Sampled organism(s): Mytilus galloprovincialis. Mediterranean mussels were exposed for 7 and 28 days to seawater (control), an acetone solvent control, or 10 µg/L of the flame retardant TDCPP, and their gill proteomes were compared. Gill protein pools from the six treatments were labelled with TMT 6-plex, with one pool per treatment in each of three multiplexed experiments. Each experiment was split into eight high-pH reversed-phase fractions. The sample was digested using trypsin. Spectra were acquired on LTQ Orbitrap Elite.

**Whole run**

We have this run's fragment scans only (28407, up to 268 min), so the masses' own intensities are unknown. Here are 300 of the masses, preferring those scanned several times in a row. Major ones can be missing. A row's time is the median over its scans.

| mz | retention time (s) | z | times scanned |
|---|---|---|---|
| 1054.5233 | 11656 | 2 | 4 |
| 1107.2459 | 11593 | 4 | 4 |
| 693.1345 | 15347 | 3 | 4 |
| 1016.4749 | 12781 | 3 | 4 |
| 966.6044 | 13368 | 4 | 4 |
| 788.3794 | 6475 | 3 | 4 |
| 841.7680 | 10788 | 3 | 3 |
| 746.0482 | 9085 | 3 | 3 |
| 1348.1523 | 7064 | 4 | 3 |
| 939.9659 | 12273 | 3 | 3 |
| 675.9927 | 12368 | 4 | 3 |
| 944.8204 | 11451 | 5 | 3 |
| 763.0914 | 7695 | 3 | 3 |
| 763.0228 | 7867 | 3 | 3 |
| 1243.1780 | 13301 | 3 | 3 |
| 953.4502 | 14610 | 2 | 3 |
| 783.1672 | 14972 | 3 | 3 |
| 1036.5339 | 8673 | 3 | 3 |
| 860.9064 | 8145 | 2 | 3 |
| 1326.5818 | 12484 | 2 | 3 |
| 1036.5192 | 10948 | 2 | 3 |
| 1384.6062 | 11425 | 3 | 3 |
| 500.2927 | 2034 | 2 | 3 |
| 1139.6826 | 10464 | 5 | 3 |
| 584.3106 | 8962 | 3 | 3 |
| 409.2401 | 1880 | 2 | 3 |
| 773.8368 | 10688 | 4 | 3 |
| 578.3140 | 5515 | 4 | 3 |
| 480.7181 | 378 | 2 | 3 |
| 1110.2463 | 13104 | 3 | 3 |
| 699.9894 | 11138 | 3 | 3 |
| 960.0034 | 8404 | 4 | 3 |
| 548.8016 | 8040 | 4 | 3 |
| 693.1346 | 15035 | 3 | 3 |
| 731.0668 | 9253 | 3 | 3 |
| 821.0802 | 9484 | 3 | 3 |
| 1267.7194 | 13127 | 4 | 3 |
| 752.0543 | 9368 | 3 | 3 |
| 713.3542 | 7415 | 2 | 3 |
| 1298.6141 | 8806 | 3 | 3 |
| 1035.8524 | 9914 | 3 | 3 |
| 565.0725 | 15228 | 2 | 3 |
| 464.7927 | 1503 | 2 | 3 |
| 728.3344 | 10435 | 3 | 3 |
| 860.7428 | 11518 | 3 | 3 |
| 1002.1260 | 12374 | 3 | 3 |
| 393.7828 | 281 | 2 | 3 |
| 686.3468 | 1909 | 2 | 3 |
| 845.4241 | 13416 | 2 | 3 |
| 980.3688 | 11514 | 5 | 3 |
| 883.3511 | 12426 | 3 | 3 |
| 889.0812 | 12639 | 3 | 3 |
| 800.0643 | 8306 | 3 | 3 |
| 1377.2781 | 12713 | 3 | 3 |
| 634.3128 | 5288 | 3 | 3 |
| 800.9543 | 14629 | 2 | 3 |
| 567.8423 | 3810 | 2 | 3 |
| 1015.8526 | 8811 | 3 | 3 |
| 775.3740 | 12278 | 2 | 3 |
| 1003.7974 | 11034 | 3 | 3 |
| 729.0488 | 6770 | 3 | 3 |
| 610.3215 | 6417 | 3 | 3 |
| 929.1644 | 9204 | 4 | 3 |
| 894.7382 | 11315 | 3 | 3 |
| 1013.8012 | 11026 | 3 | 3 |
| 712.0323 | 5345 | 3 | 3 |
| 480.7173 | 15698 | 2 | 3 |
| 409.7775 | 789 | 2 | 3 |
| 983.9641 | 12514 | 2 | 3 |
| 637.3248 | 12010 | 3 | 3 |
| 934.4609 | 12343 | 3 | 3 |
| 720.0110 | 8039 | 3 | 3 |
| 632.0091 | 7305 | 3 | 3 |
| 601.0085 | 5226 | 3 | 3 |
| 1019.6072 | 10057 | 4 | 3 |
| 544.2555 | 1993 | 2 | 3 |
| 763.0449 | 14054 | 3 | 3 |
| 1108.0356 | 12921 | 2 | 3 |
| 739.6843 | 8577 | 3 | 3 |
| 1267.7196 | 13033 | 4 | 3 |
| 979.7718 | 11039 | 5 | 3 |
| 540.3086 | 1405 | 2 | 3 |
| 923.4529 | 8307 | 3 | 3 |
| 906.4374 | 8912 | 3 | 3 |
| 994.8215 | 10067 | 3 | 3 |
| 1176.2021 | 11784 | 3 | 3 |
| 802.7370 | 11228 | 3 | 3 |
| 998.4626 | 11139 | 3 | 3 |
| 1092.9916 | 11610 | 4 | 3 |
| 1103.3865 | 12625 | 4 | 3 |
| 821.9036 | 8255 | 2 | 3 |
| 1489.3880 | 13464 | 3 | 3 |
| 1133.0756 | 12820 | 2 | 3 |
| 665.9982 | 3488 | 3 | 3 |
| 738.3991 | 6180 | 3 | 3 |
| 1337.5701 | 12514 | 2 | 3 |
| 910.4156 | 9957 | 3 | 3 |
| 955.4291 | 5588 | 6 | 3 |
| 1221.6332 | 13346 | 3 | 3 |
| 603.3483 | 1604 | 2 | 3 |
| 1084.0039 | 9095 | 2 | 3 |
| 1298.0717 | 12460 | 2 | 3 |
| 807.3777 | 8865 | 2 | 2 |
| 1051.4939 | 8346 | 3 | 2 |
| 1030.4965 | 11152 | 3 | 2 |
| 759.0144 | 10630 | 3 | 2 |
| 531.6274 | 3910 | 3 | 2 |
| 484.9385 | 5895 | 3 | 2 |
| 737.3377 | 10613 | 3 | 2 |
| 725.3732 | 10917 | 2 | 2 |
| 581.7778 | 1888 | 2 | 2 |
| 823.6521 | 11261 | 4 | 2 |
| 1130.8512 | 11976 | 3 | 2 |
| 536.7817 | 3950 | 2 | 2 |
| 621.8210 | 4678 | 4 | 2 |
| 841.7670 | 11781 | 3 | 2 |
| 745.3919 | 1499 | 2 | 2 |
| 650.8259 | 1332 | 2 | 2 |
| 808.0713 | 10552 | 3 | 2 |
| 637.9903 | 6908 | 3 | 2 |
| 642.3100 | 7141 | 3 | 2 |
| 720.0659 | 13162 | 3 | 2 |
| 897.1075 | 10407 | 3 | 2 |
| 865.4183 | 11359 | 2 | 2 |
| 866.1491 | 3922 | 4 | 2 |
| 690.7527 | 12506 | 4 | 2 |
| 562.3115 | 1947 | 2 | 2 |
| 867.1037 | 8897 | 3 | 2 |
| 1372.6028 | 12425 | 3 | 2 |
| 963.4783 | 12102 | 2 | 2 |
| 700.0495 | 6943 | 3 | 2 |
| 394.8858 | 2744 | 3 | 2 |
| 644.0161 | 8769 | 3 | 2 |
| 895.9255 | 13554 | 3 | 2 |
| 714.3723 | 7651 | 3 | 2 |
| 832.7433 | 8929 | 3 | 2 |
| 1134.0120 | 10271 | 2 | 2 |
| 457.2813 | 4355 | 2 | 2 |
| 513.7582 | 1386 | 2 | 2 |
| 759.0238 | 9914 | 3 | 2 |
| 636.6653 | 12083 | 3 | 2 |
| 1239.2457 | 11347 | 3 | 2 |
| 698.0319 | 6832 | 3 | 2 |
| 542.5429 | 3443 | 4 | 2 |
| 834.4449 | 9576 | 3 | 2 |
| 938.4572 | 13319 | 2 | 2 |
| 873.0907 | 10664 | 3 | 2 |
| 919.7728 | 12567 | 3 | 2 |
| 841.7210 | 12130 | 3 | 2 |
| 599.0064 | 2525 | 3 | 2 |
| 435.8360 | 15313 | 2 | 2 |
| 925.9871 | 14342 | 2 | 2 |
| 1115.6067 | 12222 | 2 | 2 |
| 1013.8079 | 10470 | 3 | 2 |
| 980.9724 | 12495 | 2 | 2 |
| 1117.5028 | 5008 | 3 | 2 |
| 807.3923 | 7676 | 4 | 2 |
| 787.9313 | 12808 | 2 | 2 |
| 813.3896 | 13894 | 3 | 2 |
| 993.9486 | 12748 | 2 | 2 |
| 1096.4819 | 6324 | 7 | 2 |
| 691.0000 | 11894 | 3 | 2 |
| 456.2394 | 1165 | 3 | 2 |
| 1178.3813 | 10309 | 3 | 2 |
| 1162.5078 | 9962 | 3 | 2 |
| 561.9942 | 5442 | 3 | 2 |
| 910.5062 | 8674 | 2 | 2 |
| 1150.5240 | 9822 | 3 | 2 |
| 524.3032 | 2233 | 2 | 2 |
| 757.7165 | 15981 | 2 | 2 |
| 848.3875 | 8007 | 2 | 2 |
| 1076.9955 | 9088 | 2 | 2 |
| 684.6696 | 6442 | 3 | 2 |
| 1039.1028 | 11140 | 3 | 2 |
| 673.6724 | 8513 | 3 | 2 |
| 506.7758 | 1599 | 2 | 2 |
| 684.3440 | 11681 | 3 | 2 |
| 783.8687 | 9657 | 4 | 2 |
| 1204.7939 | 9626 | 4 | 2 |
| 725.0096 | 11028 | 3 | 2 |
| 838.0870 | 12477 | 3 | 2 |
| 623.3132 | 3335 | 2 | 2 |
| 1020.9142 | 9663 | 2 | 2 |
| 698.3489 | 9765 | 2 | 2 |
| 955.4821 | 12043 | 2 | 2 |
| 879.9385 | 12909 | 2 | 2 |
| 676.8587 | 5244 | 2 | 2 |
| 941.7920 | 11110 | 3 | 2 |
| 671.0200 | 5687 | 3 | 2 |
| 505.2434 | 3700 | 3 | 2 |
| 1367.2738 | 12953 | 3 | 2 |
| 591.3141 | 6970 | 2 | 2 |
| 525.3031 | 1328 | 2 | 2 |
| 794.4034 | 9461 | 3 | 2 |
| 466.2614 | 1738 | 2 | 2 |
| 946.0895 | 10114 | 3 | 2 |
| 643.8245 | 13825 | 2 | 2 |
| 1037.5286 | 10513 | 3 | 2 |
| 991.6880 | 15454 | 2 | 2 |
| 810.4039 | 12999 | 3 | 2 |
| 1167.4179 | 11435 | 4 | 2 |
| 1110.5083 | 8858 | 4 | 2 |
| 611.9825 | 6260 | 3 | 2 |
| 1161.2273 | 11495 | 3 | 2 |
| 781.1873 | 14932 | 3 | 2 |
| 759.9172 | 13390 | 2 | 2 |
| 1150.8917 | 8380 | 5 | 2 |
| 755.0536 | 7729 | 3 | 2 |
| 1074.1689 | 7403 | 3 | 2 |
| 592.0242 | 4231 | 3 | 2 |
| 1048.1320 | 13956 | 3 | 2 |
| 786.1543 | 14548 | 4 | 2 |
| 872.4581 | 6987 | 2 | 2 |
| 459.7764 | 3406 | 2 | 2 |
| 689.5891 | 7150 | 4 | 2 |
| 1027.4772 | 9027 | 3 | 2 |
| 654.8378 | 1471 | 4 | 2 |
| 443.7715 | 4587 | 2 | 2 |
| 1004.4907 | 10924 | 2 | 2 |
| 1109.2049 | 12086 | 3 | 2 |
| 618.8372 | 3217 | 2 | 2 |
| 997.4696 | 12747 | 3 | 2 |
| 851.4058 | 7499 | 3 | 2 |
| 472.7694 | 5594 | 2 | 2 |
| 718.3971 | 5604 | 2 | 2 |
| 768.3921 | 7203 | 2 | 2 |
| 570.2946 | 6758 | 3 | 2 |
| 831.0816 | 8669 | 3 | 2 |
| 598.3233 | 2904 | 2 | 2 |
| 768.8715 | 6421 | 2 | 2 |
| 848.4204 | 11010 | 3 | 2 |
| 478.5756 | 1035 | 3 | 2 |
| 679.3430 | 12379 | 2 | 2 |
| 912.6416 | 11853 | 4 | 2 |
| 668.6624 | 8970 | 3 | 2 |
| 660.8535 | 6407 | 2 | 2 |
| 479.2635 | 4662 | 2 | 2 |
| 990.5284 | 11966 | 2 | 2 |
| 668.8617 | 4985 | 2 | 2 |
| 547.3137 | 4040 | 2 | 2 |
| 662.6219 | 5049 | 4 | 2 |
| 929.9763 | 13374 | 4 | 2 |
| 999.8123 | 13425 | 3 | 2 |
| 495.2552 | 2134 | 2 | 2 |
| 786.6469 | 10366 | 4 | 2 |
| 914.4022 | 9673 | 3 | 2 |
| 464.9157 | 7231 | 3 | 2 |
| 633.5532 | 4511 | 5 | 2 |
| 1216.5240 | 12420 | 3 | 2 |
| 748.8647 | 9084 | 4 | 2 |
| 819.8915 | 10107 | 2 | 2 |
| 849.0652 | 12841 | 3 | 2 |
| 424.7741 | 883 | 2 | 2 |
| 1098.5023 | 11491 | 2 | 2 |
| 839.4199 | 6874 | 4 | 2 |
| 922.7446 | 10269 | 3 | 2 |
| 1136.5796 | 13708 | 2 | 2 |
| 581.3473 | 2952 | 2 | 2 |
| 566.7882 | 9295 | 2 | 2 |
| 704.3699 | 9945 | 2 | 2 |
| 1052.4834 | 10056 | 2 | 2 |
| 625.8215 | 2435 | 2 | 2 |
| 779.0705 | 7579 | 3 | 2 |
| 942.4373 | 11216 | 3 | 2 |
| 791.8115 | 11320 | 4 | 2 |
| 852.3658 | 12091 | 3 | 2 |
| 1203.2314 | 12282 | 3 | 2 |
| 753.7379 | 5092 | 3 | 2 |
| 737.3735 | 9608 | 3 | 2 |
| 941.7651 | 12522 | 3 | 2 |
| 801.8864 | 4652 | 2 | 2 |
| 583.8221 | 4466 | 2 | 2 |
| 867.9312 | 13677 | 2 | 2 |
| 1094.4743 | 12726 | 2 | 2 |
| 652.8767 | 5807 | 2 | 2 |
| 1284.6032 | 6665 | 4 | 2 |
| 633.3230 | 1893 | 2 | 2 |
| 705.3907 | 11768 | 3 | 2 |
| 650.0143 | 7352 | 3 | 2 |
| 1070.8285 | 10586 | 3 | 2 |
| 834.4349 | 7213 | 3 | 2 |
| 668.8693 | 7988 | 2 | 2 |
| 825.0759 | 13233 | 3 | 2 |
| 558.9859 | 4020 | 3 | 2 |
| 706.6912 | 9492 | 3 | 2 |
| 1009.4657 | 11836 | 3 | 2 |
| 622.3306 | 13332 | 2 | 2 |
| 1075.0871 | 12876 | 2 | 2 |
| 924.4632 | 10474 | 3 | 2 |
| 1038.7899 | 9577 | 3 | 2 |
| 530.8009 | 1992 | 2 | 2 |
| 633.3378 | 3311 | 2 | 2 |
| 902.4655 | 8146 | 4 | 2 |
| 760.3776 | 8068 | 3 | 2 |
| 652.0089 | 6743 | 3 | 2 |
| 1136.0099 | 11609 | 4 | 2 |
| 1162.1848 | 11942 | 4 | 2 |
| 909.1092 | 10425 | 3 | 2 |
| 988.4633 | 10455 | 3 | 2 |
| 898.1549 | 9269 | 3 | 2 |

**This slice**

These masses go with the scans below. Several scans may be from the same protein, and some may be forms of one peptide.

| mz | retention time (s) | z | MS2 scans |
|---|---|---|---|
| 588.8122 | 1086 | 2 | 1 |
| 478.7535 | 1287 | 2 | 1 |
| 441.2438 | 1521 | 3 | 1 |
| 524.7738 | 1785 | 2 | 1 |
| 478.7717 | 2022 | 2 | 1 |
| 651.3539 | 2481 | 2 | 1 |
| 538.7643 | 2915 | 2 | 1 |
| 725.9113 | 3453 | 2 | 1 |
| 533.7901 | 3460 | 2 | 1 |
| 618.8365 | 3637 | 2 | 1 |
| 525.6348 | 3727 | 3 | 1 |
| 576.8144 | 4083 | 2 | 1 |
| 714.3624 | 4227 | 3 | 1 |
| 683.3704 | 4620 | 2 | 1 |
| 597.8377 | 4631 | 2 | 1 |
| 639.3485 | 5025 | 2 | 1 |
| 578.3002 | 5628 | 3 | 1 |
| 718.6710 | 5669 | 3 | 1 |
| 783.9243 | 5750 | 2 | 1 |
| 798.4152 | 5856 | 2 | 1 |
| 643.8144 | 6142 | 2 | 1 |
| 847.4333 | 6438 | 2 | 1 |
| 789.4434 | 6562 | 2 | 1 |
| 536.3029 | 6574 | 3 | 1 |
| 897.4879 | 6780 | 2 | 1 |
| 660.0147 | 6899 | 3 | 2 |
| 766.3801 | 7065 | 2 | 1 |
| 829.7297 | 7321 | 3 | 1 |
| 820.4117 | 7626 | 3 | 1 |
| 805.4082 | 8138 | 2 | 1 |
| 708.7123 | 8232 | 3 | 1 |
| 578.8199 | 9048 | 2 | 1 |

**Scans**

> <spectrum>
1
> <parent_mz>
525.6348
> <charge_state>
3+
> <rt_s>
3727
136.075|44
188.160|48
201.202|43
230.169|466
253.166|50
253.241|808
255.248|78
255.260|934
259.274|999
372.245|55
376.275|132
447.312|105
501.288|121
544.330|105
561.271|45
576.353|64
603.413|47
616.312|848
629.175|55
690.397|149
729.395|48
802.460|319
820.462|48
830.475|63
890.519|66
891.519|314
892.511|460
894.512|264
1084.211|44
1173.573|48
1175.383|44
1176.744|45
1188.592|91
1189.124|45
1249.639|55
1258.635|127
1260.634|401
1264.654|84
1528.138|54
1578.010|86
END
Shortlist: {"[TMT6plex]-AAEDLRNEAK[TMT6plex]": 0.99}
Source protein: Troponin I (MGAL_10B028656, A0A8B6HST1)
Fragment annotation: 230.169 is intact tag, 372.245 is b(2), 376.275 is y(1), 447.312 is y(2), 501.288 is b(3), 576.353 is y(3), 616.312 is b(4), 690.397 is y(4), 729.395 is b(5)

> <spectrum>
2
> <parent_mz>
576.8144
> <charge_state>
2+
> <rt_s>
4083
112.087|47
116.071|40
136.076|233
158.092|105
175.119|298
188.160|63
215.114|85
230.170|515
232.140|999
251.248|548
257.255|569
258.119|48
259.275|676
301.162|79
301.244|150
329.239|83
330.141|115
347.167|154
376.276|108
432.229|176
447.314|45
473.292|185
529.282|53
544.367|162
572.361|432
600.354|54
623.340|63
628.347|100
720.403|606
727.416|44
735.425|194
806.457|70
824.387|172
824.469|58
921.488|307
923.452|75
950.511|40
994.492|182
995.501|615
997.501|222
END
Shortlist: {"[TMT6plex]-VSGVYAN[Deamidated]GR": 0.99}
Source protein: Fibrillin 1 (MGAL_10B036187, A0A8B6GUZ8)
Fragment annotation: 112.087 is imm R-NH3, 136.076 is imm Y, 158.092 is y(1)-NH3, 175.119 is y(1), 215.114 is y(2)-NH3, 230.170 is intact tag, 232.140 is y(2), 301.244 is a(1), 329.239 is b(1), 330.141 is y(3)-NH3, 347.167 is y(3), 473.292 is b(3), 544.367 is a(4), 572.361 is b(4), 735.425 is b(5), 806.457 is b(6), 824.387 is y(8), 921.488 is b(7)

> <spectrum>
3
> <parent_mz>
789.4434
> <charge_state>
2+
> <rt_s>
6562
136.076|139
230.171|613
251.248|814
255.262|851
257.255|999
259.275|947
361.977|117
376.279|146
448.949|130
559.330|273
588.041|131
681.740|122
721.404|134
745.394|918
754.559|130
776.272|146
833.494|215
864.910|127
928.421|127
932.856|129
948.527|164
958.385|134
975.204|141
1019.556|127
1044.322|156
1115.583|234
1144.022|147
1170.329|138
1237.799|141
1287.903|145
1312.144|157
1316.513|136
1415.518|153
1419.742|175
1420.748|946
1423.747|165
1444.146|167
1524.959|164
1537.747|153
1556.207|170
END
Shortlist: {"[TMT6plex]-SLEADLQESK[TMT6plex]": 0.99}
Source protein: Golgin subfamily B member 1 (MGAL_10B045670, A0A8B6HSS0)
Fragment annotation: 230.171 is intact tag, 376.279 is y(1), 559.330 is b(3), 745.394 is b(5), 833.494 is y(5), 948.527 is y(6), 1019.556 is y(7), 1115.583 is b(8)

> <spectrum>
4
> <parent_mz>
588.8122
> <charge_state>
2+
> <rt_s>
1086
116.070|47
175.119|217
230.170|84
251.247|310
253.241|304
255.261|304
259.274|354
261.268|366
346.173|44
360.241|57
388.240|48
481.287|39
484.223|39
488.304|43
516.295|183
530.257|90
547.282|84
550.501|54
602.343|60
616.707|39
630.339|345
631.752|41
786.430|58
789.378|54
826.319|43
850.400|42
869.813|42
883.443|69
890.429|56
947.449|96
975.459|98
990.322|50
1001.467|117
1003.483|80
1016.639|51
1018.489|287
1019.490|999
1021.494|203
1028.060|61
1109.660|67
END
Shortlist: {"[TMT6plex]-GTQNPSSTR": 0.80}
Source protein: RRM domain-containing protein (MGAL_10B020971, A0A8B6BZT7), if the peptide is right
Fragment annotation: 175.119 is y(1), 230.170 is intact tag, 346.173 is y(3)-NH3, 360.241 is a(2), 388.240 is b(2), 488.304 is a(3), 516.295 is b(3), 530.257 is y(5)-NH3, 547.282 is y(5), 602.343 is a(4), 630.339 is b(4), 789.378 is y(7), 883.443 is b(7)-H2O, 890.429 is y(8)

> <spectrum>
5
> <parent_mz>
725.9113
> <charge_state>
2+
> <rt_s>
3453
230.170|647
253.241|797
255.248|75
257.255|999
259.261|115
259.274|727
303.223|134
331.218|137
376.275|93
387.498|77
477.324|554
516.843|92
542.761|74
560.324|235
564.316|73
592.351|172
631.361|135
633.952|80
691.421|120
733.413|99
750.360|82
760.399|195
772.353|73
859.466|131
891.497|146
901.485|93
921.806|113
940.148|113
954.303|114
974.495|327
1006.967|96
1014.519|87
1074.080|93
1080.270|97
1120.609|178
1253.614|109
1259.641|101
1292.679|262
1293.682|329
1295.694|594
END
Shortlist: {"[TMT6plex]-TTQAEVDTK[TMT6plex]": 0.99}
Source protein: Golgin subfamily B member 1 (MGAL_10B045670, A0A8B6HSS0)
Fragment annotation: 230.170 is intact tag, 303.223 is a(1), 331.218 is b(1), 376.275 is y(1), 477.324 is y(2), 560.324 is b(3), 592.351 is y(3), 631.361 is b(4), 691.421 is y(4), 760.399 is b(5), 859.466 is b(6), 891.497 is y(6), 974.495 is b(7), 1120.609 is y(8)

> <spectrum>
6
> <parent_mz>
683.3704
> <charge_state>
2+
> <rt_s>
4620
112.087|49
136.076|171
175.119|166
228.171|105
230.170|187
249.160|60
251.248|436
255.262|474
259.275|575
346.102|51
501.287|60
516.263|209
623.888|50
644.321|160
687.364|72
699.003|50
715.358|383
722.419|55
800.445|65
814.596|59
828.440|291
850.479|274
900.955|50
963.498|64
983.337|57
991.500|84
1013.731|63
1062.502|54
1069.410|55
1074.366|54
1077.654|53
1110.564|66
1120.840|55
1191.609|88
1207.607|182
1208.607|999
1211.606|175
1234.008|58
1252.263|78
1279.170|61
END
Shortlist: {"[TMT6plex]-GNDQAIYISR": 0.99}
Source protein: Protein scribble (MGAL_10B085492, A0A8B6F0T3)
Fragment annotation: 112.087 is imm R-NH3, 136.076 is imm Y, 175.119 is y(1), 230.170 is intact tag, 516.263 is b(3), 644.321 is b(4), 687.364 is a(5), 715.358 is b(5), 722.419 is y(6), 800.445 is a(6), 828.440 is b(6), 850.479 is y(7), 991.500 is b(7), 1191.609 is b(9)

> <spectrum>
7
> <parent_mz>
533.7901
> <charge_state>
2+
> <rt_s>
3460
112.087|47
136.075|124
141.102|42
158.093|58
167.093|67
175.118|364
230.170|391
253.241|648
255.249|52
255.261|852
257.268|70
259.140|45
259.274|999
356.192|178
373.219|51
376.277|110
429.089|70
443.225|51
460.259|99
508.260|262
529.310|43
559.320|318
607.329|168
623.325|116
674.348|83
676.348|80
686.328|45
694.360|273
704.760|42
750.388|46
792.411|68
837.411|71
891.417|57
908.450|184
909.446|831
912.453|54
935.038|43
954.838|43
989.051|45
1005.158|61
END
Shortlist: {"[TMT6plex]-YDVSPTR": 0.85}
Source protein: MACPF domain-containing protein (MGAL_10B031320, A0A8B6CM93)
Fragment annotation: 112.087 is imm R-NH3, 136.075 is imm Y, 158.093 is y(1)-NH3, 175.118 is y(1), 230.170 is intact tag, 259.140 is y(2)-NH3, 356.192 is y(3)-NH3, 373.219 is y(3), 443.225 is y(4)-NH3, 508.260 is b(2), 559.320 is y(5), 607.329 is b(3), 674.348 is y(6), 676.348 is b(4)-H2O, 694.360 is b(4)

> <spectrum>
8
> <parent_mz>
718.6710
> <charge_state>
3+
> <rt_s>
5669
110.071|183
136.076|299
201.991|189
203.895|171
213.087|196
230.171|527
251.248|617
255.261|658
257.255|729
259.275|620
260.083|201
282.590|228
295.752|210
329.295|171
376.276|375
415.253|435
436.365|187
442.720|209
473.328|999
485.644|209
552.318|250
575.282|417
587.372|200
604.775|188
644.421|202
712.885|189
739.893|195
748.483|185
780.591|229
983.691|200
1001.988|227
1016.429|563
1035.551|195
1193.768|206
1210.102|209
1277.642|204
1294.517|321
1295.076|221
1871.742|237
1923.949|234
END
Shortlist: {"[TMT6plex]-GQC[Carbamidomethyl]PDNDYDC[Carbamidomethyl]INPK[TMT6plex]": 0.99}
Source protein: Copine-8 (MGAL_10B008809, A0A8B6FRD8)
Fragment annotation: 136.076 is imm Y, 230.171 is intact tag, 376.276 is y(1), 415.253 is b(2), 473.328 is y(2), 575.282 is b(3), 587.372 is y(3), 1016.429 is b(7), 1294.517 is b(9)

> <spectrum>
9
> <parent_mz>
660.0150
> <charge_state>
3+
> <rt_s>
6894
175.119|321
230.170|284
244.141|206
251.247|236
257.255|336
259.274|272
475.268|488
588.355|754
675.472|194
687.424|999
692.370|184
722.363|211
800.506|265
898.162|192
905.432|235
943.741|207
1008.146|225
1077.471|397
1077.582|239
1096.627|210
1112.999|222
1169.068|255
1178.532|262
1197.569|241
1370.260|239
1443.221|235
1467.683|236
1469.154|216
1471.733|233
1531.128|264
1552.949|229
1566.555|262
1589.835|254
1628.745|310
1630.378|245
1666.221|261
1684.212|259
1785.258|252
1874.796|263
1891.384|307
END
Shortlist: {"[TMT6plex]-ASSLVITGDAVQEESSR": 0.90}
Source protein: Laminin, alpha 3/5 (MGAL_10B077704, A0A8B6G9Q8)
Fragment annotation: 175.119 is y(1), 230.170 is intact tag, 244.141 is y(2)-H2O, 475.268 is b(3), 588.355 is b(4), 687.424 is b(5), 800.506 is b(6), 905.432 is y(8), 1077.471 is y(10), 1178.532 is y(11)

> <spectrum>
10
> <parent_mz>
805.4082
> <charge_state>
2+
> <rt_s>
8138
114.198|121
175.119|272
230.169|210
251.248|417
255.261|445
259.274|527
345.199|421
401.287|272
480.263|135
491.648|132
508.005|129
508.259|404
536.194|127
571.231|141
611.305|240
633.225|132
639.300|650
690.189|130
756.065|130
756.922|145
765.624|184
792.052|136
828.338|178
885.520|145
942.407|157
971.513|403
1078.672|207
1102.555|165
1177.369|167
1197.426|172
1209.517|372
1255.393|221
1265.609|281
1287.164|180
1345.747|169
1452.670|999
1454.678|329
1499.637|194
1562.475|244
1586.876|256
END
Shortlist: {"[TMT6plex]-DYMPTEQDILR": 0.99}
Source protein: Guanine nucleotide-binding protein G(O) subunit alpha (MGAL_10B080115, A0A8B6BYM8)
Fragment annotation: 175.119 is y(1), 230.169 is intact tag, 345.199 is b(1), 401.287 is y(3), 480.263 is a(2), 508.259 is b(2), 571.231 is PTEQD internal, 611.305 is a(3), 639.300 is b(3), 971.513 is y(8), 1102.555 is y(9), 1209.517 is b(8), 1265.609 is y(10)

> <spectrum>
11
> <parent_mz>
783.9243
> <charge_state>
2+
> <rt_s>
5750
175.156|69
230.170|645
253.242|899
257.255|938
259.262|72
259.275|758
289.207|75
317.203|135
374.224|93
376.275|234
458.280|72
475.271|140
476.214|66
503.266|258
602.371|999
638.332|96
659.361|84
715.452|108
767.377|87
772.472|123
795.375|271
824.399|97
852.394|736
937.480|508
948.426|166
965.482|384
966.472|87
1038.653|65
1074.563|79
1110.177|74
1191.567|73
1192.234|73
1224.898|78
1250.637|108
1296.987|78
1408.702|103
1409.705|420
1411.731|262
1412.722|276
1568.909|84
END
Shortlist: {"[TMT6plex]-SGEYEGLPEK[TMT6plex]": 0.99}
Source protein: Formimidoyltransferase-cyclodeaminase (MGAL_10B006279, A0A8B6BG81)
Fragment annotation: 230.170 is intact tag, 289.207 is a(1), 317.203 is b(1), 374.224 is b(2), 376.275 is y(1), 475.271 is a(3), 503.266 is b(3), 602.371 is y(3), 715.452 is y(4), 767.377 is a(5), 772.472 is y(5), 795.375 is b(5), 824.399 is a(6), 852.394 is b(6), 937.480 is a(7), 965.482 is b(7), 1191.567 is b(9), 1250.637 is y(9)

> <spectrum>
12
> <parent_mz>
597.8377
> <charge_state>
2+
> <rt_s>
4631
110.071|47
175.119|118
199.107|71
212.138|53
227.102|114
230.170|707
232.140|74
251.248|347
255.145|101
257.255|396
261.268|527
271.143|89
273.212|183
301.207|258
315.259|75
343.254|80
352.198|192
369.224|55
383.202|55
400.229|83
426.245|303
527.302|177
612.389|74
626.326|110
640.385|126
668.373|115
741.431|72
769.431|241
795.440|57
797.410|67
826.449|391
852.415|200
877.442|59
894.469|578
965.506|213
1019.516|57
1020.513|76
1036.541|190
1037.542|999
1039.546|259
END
Shortlist: {"[TMT6plex]-APELEGPPR": 0.99}
Source protein: Protein scribble (MGAL_10B085492, A0A8B6F0T3)
Fragment annotation: 175.119 is y(1), 230.170 is intact tag, 255.145 is y(2)-NH3, 273.212 is a(1), 301.207 is b(1), 352.198 is y(3)-NH3, 369.224 is y(3), 426.245 is y(4), 527.302 is b(3), 612.389 is a(4), 640.385 is b(4), 668.373 is y(6), 741.431 is a(5), 769.431 is b(5), 797.410 is y(7), 826.449 is b(6), 877.442 is y(8)-NH3, 894.469 is y(8)

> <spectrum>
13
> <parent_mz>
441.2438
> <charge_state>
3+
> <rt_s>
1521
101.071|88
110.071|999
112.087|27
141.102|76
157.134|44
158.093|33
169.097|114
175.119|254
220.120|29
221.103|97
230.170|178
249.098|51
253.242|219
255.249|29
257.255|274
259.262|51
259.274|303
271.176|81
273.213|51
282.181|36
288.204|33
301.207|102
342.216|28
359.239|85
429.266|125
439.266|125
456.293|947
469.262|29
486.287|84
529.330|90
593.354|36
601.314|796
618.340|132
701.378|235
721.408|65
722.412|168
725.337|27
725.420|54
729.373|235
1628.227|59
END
Shortlist: {"[TMT6plex]-AQGDQHPAIR": 0.99}
Source protein: Neurexin (MGAL_10B038868, A0A8B6DK71)
Fragment annotation: 101.071 is imm Q, 110.071 is imm H, 112.087 is imm R-NH3, 141.102 is PA-CO internal, 158.093 is y(1)-NH3, 169.097 is PA internal, 175.119 is y(1), 230.170 is intact tag, 271.176 is y(2)-NH3, 273.213 is a(1), 282.181 is PAI internal, 288.204 is y(2), 301.207 is b(1), 342.216 is y(3)-NH3, 359.239 is y(3), 429.266 is b(2), 439.266 is y(4)-NH3, 456.293 is y(4), 469.262 is b(3)-NH3, 486.287 is b(3), 593.354 is y(5), 601.314 is b(4), 701.378 is a(5), 721.408 is y(6), 729.373 is b(5)

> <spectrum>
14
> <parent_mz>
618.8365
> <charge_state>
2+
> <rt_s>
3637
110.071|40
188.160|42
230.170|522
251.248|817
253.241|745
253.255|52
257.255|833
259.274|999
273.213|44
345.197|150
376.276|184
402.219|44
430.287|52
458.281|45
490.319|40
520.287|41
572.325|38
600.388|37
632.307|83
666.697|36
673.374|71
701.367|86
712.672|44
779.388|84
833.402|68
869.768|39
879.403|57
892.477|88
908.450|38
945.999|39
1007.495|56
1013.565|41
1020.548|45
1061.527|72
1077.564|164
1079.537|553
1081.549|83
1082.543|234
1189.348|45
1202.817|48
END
Shortlist: {"[TMT6plex]-DLAGDC[Carbamidomethyl]K[TMT6plex]": 0.90}
Source protein: Fibrinogen C-terminal domain-containing protein (MGAL_10B010092, A0A8B6GTD9)
Fragment annotation: 230.170 is intact tag, 345.197 is b(1), 376.276 is y(1), 430.287 is a(2), 458.281 is b(2), 673.374 is a(5), 701.367 is b(5), 779.388 is y(5), 892.477 is y(6)

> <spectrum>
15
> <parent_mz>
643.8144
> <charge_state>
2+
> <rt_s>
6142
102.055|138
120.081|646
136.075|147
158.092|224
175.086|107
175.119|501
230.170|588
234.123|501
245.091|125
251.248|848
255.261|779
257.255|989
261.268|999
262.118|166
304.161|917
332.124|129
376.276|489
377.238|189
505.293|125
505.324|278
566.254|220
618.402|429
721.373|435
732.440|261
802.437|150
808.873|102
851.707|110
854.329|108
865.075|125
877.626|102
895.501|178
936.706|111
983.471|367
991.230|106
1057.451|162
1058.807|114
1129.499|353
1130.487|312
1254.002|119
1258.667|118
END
Shortlist: {"[TMT6plex]-FQTDFDER": 0.95}
Source protein: Protein scribble (MGAL_10B085492, A0A8B6F0T3)
Fragment annotation: 102.055 is imm E, 120.081 is imm F, 158.092 is y(1)-NH3, 175.119 is y(1), 230.170 is intact tag, 304.161 is y(2), 377.238 is b(1), 505.293 is b(2), 566.254 is y(4), 721.373 is b(4), 983.471 is b(6)

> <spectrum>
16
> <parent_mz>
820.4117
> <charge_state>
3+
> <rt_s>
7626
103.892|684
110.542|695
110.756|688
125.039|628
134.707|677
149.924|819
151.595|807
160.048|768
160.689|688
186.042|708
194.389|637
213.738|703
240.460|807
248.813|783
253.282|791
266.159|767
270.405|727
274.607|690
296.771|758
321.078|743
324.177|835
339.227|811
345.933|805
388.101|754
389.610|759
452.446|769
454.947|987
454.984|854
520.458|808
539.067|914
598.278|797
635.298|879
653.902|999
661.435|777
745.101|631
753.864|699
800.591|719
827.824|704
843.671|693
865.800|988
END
Shortlist: unidentified

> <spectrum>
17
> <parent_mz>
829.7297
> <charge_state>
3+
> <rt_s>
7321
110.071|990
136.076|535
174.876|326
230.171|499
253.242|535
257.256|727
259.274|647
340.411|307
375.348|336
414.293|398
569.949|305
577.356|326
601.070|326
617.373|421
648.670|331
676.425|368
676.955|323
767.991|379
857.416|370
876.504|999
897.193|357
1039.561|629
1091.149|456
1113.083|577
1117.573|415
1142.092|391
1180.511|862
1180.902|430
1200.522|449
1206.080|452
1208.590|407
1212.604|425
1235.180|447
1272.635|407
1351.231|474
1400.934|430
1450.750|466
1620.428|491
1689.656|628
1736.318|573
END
Shortlist: {"[TMT6plex]-ALYVAEYHMGDDEDGK[TMT6plex]ES": 0.90}
Source protein: RNA helicase (MGAL_10B063379, A0A126Q9D7)
Fragment annotation: 110.071 is imm H, 136.076 is imm Y, 230.171 is intact tag, 414.293 is b(2), 577.356 is b(3), 676.425 is b(4), 876.504 is b(6), 1039.561 is b(7), 1180.511 is y(9)

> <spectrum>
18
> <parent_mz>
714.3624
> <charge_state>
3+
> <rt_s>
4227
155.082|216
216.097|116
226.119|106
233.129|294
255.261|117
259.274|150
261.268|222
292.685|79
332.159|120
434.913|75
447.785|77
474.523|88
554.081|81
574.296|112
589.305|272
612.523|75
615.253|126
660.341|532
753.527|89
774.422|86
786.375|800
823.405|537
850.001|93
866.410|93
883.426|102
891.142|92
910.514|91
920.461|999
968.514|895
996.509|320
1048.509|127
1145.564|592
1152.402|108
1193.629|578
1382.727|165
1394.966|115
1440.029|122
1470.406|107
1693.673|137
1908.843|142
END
Shortlist: {"SQTTRPDPIPGAPYAGASAQR": 0.99}
Source protein: LTD domain-containing protein (MGAL_10B025541, A0A8B6BUK4)
Fragment annotation: 155.082 is PG internal, 216.097 is b(2), 226.119 is PGA internal, 332.159 is APY internal, 574.296 is b(5), 589.305 is y(6), 660.341 is y(7), 786.375 is b(7), 823.405 is y(8), 883.426 is b(8), 920.461 is y(9), 968.514 is a(9), 996.509 is b(9), 1048.509 is y(11), 1145.564 is y(12)

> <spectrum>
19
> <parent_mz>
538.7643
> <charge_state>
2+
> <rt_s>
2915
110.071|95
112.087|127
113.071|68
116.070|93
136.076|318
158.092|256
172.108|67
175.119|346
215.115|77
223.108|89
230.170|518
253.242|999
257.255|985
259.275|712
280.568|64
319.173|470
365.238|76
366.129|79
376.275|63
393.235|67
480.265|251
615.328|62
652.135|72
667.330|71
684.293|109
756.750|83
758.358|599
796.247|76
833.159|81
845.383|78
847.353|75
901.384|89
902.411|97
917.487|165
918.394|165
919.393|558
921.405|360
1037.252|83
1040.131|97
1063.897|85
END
Shortlist: {"[TMT6plex]-YSYDSGR": 0.95}
Source protein: Uncharacterized protein (MGAL_10B050456, A0A8B6FAB5)
Fragment annotation: 112.087 is imm R-NH3, 136.076 is imm Y, 158.092 is y(1)-NH3, 175.119 is y(1), 215.115 is y(2)-NH3, 230.170 is intact tag, 319.173 is y(3), 365.238 is a(1), 366.129 is SYD internal, 393.235 is b(1), 480.265 is b(2), 615.328 is a(3), 684.293 is y(6), 758.358 is b(4), 845.383 is b(5), 902.411 is b(6)

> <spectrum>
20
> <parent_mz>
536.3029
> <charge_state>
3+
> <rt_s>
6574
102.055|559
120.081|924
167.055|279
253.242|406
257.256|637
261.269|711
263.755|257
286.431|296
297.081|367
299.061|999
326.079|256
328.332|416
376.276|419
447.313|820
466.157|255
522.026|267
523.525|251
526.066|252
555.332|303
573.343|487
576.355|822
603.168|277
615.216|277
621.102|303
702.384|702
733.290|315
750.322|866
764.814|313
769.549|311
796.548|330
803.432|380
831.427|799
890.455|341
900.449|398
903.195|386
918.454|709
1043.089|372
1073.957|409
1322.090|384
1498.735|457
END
Shortlist: {"[TMT6plex]-ELTEESLEAK[TMT6plex]": 0.99}
Source protein: Tektin (MGAL_10B039022, A0A8B6CY60)
Fragment annotation: 102.055 is imm E, 376.276 is y(1), 447.313 is y(2), 555.332 is b(3)-H2O, 573.343 is b(3), 576.355 is y(3), 702.384 is b(4), 803.432 is a(5), 831.427 is b(5), 900.449 is b(6)-H2O, 918.454 is b(6)

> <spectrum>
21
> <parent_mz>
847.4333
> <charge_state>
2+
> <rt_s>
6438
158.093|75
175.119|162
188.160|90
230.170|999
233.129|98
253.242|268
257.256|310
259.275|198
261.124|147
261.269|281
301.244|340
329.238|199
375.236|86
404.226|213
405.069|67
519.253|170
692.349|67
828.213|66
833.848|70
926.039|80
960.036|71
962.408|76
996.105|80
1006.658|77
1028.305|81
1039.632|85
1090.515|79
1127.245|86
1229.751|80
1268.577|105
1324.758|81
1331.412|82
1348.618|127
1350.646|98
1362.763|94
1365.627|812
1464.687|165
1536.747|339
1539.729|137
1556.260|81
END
Shortlist: {"[TMT6plex]-VPYIQTEDDTGAR": 0.90}
Source protein: Nidogen (Entactin) (MGAL_10B075923, A0A8B6DPC7)
Fragment annotation: 158.093 is y(1)-NH3, 175.119 is y(1), 230.170 is intact tag, 301.244 is a(1), 329.238 is b(1), 404.226 is y(4), 519.253 is y(5), 1268.577 is y(11), 1365.627 is y(12)

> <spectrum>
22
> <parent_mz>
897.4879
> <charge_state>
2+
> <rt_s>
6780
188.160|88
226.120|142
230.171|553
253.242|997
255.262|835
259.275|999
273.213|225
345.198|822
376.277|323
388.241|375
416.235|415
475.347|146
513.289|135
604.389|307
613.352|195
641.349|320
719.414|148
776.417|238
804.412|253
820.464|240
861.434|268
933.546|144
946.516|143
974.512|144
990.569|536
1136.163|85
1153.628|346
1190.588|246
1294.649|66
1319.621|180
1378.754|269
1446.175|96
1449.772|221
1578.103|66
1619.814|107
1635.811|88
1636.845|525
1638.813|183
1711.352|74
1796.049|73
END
Shortlist: {"[TMT6plex]-DAPQYGLTDEVK[TMT6plex]": 0.99}
Source protein: Tektin (MGAL_10B039022, A0A8B6CY60)
Fragment annotation: 226.120 is PQ internal, 230.171 is intact tag, 345.198 is b(1), 376.277 is y(1), 388.241 is a(2), 416.235 is b(2), 475.347 is y(2), 513.289 is b(3), 604.389 is y(3), 613.352 is a(4), 641.349 is b(4), 719.414 is y(4), 776.417 is a(5), 804.412 is b(5), 820.464 is y(5), 861.434 is b(6), 933.546 is y(6), 946.516 is a(7), 974.512 is b(7), 990.569 is y(7), 1153.628 is y(8), 1190.588 is b(9), 1319.621 is b(10), 1378.754 is y(10), 1449.772 is y(11)

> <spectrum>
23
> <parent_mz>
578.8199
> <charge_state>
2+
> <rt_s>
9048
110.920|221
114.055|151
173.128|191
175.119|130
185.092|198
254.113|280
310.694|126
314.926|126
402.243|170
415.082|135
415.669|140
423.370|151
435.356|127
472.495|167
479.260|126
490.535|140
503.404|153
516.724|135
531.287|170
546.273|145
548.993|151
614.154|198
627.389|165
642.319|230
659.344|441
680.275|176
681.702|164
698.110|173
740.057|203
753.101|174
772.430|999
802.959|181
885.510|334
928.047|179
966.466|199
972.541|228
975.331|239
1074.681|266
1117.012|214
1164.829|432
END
Shortlist: {"[Acetyl]-AASLLQENLR": 0.99}
Source protein: DNA-dependent protein kinase catalytic subunit (MGAL_10B012169, A0A8B6CPA8)
Fragment annotation: 114.055 is b(1), 175.119 is y(1), 185.092 is b(2), 254.113 is b(3)-H2O, 402.243 is y(3), 531.287 is y(4), 642.319 is y(5)-NH3, 659.344 is y(5), 772.430 is y(6), 885.510 is y(7), 972.541 is y(8)

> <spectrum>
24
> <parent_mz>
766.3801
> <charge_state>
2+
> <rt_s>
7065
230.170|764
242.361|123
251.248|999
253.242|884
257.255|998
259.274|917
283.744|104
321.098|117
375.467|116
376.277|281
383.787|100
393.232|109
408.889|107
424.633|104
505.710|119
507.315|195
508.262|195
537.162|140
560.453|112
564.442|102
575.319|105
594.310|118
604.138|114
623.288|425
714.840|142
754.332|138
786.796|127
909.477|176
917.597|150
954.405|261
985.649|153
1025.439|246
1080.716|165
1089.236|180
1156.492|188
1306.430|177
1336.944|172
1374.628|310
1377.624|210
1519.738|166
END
Shortlist: {"[TMT6plex]-YDDMAEAMK[TMT6plex]": 0.99}
Source protein: 14-3-3 protein epsilon (MGAL_10B065428, A0A8B6HIS2)
Fragment annotation: 230.170 is intact tag, 376.277 is y(1), 393.232 is b(1), 507.315 is y(2), 508.262 is b(2), 623.288 is b(3), 754.332 is b(4), 909.477 is y(6), 954.405 is b(6), 1025.439 is b(7), 1156.492 is b(8)

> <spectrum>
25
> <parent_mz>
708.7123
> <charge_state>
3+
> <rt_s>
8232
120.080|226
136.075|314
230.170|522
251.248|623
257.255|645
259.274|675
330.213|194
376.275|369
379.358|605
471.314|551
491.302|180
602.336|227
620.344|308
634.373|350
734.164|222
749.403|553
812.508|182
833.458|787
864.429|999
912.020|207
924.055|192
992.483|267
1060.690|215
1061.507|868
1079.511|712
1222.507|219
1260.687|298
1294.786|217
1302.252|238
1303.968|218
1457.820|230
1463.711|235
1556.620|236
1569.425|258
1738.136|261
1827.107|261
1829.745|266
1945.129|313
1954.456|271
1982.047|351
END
Shortlist: {"[TMT6plex]-QIYDDQSLVNVEDK[TMT6plex]": 0.99}
Source protein: phosphoenolpyruvate mutase (MGAL_10B037203, A0A8B6HP01)
Fragment annotation: 136.075 is imm Y, 230.170 is intact tag, 376.275 is y(1), 471.314 is b(2), 491.302 is y(2), 602.336 is y(3)-H2O, 620.344 is y(3), 634.373 is b(3), 749.403 is b(4), 833.458 is y(5), 864.429 is b(5), 992.483 is b(6), 1061.507 is b(7)-H2O, 1079.511 is b(7), 1260.687 is y(9)

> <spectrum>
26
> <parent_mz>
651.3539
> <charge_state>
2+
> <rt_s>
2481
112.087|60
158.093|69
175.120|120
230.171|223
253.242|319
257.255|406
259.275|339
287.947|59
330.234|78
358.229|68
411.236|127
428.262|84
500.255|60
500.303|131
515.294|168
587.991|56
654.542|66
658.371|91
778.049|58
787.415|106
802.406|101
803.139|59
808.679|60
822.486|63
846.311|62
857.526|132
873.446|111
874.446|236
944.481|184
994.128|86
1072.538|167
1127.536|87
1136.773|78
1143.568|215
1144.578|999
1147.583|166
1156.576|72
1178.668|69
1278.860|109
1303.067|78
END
Shortlist: {"[TMT6plex]-QAATGESPVGR": 0.99}
Source protein: Cohesin complex subunit SA-1/2 (MGAL_10B055876, A0A8B6F8G9)
Fragment annotation: 112.087 is imm R-NH3, 158.093 is y(1)-NH3, 175.120 is y(1), 230.171 is intact tag, 330.234 is a(1), 358.229 is b(1), 411.236 is y(4)-NH3, 428.262 is y(4), 500.303 is b(3), 515.294 is y(5), 658.371 is b(5), 787.415 is b(6), 802.406 is y(8), 873.446 is y(9), 874.446 is b(7), 944.481 is y(10)

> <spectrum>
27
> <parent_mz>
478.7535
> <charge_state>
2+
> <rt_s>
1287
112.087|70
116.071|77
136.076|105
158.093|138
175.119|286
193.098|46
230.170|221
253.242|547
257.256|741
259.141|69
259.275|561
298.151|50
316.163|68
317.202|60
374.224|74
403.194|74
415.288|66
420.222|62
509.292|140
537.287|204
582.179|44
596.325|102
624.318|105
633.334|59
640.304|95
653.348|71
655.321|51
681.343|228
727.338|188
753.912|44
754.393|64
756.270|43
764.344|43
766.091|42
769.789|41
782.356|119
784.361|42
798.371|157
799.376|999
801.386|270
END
Shortlist: {"[TMT6plex]-SGYSGTR": 0.90}
Source protein: Uncharacterized protein (MGAL_10B087800, A0A8B6HRU8)
Fragment annotation: 112.087 is imm R-NH3, 136.076 is imm Y, 158.093 is y(1)-NH3, 175.119 is y(1), 230.170 is intact tag, 259.141 is y(2)-NH3, 316.163 is y(3)-NH3, 317.202 is b(1), 374.224 is b(2), 403.194 is y(4)-NH3, 420.222 is y(4), 509.292 is a(3), 537.287 is b(3), 596.325 is a(4), 624.318 is b(4), 640.304 is y(6), 653.348 is a(5), 681.343 is b(5)

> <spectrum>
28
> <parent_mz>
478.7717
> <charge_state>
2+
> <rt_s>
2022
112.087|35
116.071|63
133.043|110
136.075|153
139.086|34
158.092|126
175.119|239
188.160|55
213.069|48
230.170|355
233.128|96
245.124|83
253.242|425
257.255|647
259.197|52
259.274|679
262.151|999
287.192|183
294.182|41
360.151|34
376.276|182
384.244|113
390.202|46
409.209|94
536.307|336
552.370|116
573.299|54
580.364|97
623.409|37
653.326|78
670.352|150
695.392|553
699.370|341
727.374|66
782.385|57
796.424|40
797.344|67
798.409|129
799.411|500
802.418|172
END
Shortlist: {"[TMT6plex]-GPPVDSR": 0.98}
Source protein: Heterogeneous nuclear ribonucleoprotein G (MGAL_10B022968, A0A8B6DM48)
Fragment annotation: 112.087 is imm R-NH3, 158.092 is y(1)-NH3, 175.119 is y(1), 230.170 is intact tag, 245.124 is y(2)-NH3, 259.197 is a(1), 262.151 is y(2), 287.192 is b(1), 294.182 is PPV internal, 360.151 is y(3)-NH3, 384.244 is b(2), 409.209 is PPVD internal, 552.370 is a(4), 573.299 is y(5), 580.364 is b(4), 653.326 is y(6)-NH3, 670.352 is y(6), 695.392 is b(5)

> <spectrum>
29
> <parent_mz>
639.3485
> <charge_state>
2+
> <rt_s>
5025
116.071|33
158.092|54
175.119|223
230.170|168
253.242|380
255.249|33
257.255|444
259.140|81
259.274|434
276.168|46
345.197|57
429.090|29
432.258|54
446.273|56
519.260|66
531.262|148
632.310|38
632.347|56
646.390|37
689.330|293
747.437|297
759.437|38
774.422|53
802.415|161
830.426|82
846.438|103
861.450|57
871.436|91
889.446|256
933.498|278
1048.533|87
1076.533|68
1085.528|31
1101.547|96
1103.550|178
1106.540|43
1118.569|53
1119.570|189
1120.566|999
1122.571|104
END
Shortlist: {"[TMT6plex]-DADTGLSITR": 0.99}
Source protein: Laminin, alpha 3/5 (MGAL_10B077704, A0A8B6G9Q8)
Fragment annotation: 158.092 is y(1)-NH3, 175.119 is y(1), 230.170 is intact tag, 259.140 is y(2)-NH3, 276.168 is y(2), 345.197 is b(1), 531.262 is b(3), 632.310 is b(4), 646.390 is y(6), 689.330 is b(5), 747.437 is y(7), 774.422 is a(6), 802.415 is b(6), 861.450 is a(7), 871.436 is b(7)-H2O, 889.446 is b(7), 933.498 is y(9)

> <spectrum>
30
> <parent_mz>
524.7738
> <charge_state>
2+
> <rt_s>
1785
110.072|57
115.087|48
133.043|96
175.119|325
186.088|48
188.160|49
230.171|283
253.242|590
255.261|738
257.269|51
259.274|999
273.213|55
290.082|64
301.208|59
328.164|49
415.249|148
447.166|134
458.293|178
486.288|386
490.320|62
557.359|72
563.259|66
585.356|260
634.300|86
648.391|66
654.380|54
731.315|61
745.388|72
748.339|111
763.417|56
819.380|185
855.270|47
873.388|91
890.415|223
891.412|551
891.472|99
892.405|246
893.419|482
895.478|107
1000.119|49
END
Shortlist: {"[TMT6plex]-ANAVC[Carbamidomethyl]ER": 0.99}
Source protein: Phospholipase A2 (MGAL_10B092306A, A0A8B6BLZ3)
Fragment annotation: 133.043 is imm C(cam), 175.119 is y(1), 230.171 is intact tag, 273.213 is a(1), 301.208 is b(1), 415.249 is b(2), 447.166 is y(3)-NH3, 458.293 is a(3), 486.288 is b(3), 557.359 is a(4), 563.259 is y(4), 585.356 is b(4), 634.300 is y(5), 731.315 is y(6)-NH3, 745.388 is b(5), 748.339 is y(6)

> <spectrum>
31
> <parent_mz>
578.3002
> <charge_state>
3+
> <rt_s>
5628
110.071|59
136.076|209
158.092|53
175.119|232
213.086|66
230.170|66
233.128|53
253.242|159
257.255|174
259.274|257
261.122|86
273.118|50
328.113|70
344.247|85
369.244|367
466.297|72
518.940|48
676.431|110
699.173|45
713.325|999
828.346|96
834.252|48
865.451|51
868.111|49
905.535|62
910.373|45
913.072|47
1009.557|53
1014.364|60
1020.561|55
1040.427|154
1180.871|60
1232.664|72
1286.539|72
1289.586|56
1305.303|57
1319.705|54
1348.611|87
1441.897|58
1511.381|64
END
Shortlist: {"[TMT6plex]-RPPLPDDPYYDR": 0.90}
Source protein: RRM domain-containing protein (MGAL_10B020971, A0A8B6BZT7)
Fragment annotation: 136.076 is imm Y, 158.092 is y(1)-NH3, 175.119 is y(1), 213.086 is PD internal, 230.170 is intact tag, 233.128 is PY-CO internal, 261.122 is PY internal, 273.118 is y(2)-NH3, 328.113 is PDD internal, 466.297 is b(2)-NH3, 676.431 is b(4)-NH3, 713.325 is y(5), 828.346 is y(6), 905.535 is b(6), 1020.561 is b(7), 1040.427 is y(8)

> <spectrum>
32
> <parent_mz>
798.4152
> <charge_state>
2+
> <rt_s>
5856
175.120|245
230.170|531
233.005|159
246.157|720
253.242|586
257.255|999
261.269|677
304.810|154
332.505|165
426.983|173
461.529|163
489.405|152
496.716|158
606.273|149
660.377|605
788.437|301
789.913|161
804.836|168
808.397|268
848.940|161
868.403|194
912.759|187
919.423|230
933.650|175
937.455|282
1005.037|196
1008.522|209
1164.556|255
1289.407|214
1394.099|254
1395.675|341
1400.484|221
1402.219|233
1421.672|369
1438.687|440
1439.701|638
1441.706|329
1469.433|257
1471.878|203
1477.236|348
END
Shortlist: {"[TMT6plex]-TTLDQYGVGADAR": 0.99}
Source protein: Kindlin 2 (MGAL_10B009479, A0A8B6G210)
Fragment annotation: 175.120 is y(1), 230.170 is intact tag, 246.157 is y(2), 660.377 is b(4), 788.437 is b(5), 808.397 is y(8), 919.423 is y(9)-NH3, 1008.522 is b(7)

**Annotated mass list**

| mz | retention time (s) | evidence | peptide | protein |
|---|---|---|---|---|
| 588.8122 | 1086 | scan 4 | [TMT6plex]-GTQNPSSTR (uncertain) | RRM domain-containing protein (A0A8B6BZT7), if the peptide is right |
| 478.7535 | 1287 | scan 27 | [TMT6plex]-SGYSGTR | Uncharacterized protein (A0A8B6HRU8) |
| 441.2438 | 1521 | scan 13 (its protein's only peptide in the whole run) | [TMT6plex]-AQGDQHPAIR | Neurexin (A0A8B6DK71) (rests on one peptide) |
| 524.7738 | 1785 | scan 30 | [TMT6plex]-ANAVC[Carbamidomethyl]ER | Phospholipase A2 (A0A8B6BLZ3) |
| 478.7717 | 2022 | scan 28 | [TMT6plex]-GPPVDSR | Heterogeneous nuclear ribonucleoprotein G (A0A8B6DM48) |
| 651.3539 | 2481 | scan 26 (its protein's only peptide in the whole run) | [TMT6plex]-QAATGESPVGR | Cohesin complex subunit SA-1/2 (A0A8B6F8G9) (rests on one peptide) |
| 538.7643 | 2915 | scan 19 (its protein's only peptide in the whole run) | [TMT6plex]-YSYDSGR | Uncharacterized protein (A0A8B6FAB5) (rests on one peptide) |
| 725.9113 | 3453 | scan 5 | [TMT6plex]-TTQAEVDTK[TMT6plex] | Golgin subfamily B member 1 (A0A8B6HSS0) |
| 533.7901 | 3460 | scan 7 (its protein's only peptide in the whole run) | [TMT6plex]-YDVSPTR | MACPF domain-containing protein (A0A8B6CM93) (rests on one peptide) |
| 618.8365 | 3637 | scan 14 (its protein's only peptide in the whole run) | [TMT6plex]-DLAGDC[Carbamidomethyl]K[TMT6plex] | Fibrinogen C-terminal domain-containing protein (A0A8B6GTD9) (rests on one peptide) |
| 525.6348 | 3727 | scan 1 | [TMT6plex]-AAEDLRNEAK[TMT6plex] | Troponin I (A0A8B6HST1) |
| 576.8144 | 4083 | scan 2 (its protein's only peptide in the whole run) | [TMT6plex]-VSGVYAN[Deamidated]GR | Fibrillin 1 (A0A8B6GUZ8) (rests on one peptide) |
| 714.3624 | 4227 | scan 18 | SQTTRPDPIPGAPYAGASAQR | LTD domain-containing protein (A0A8B6BUK4) |
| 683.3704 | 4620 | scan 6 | [TMT6plex]-GNDQAIYISR | Protein scribble (A0A8B6F0T3) |
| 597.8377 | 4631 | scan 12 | [TMT6plex]-APELEGPPR | Protein scribble (A0A8B6F0T3) |
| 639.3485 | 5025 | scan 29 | [TMT6plex]-DADTGLSITR | Laminin, alpha 3/5 (A0A8B6G9Q8) |
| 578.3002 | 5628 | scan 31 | [TMT6plex]-RPPLPDDPYYDR | RRM domain-containing protein (A0A8B6BZT7) |
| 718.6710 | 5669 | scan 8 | [TMT6plex]-GQC[Carbamidomethyl]PDNDYDC[Carbamidomethyl]INPK[TMT6plex] | Copine-8 (A0A8B6FRD8) |
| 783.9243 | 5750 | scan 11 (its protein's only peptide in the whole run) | [TMT6plex]-SGEYEGLPEK[TMT6plex] | Formimidoyltransferase-cyclodeaminase (A0A8B6BG81) (rests on one peptide) |
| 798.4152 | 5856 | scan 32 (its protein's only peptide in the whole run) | [TMT6plex]-TTLDQYGVGADAR | Kindlin 2 (A0A8B6G210) (rests on one peptide) |
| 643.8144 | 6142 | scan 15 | [TMT6plex]-FQTDFDER | Protein scribble (A0A8B6F0T3) |
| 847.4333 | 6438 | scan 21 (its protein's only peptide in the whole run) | [TMT6plex]-VPYIQTEDDTGAR | Nidogen (Entactin) (A0A8B6DPC7) (rests on one peptide) |
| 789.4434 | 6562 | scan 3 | [TMT6plex]-SLEADLQESK[TMT6plex] | Golgin subfamily B member 1 (A0A8B6HSS0) |
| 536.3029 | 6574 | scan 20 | [TMT6plex]-ELTEESLEAK[TMT6plex] | Tektin (A0A8B6CY60) |
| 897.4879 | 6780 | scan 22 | [TMT6plex]-DAPQYGLTDEVK[TMT6plex] | Tektin (A0A8B6CY60) |
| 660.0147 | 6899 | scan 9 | [TMT6plex]-ASSLVITGDAVQEESSR | Laminin, alpha 3/5 (A0A8B6G9Q8) |
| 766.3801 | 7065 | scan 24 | [TMT6plex]-YDDMAEAMK[TMT6plex] | 14-3-3 protein epsilon (A0A8B6HIS2) |
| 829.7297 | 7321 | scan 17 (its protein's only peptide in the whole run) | [TMT6plex]-ALYVAEYHMGDDEDGK[TMT6plex]ES | RNA helicase (A0A126Q9D7) (rests on one peptide) |
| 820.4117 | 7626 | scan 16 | unlabelled | - |
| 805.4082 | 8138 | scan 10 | [TMT6plex]-DYMPTEQDILR | Guanine nucleotide-binding protein G(O) subunit alpha (A0A8B6BYM8) |
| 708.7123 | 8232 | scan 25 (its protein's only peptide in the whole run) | [TMT6plex]-QIYDDQSLVNVEDK[TMT6plex] | phosphoenolpyruvate mutase (A0A8B6HP01) (rests on one peptide) |
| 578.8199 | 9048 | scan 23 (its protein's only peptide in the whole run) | [Acetyl]-AASLLQENLR | DNA-dependent protein kinase catalytic subunit (A0A8B6CPA8) (rests on one peptide) |

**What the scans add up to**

- Scans 3 and 5: 2 peptides of Golgin subfamily B member 1 (MGAL_10B045670, A0A8B6HSS0). These scans cover residues 360-369 and 817-825 of its 2281 residues.
- Scans 6, 12 and 15: 3 peptides of Protein scribble (MGAL_10B085492, A0A8B6F0T3). These scans cover residues 184-191, 335-343 and 661-670 of its 1525 residues.
- Scans 9 and 29: 2 peptides of Laminin, alpha 3/5 (MGAL_10B077704, A0A8B6G9Q8). These scans cover residues 1725-1734 and 2200-2216 of its 3651 residues.
- Scans 20 and 22: 2 peptides of Tektin (MGAL_10B039022, A0A8B6CY60). These scans cover residues 96-105 and 331-342 of its 422 residues.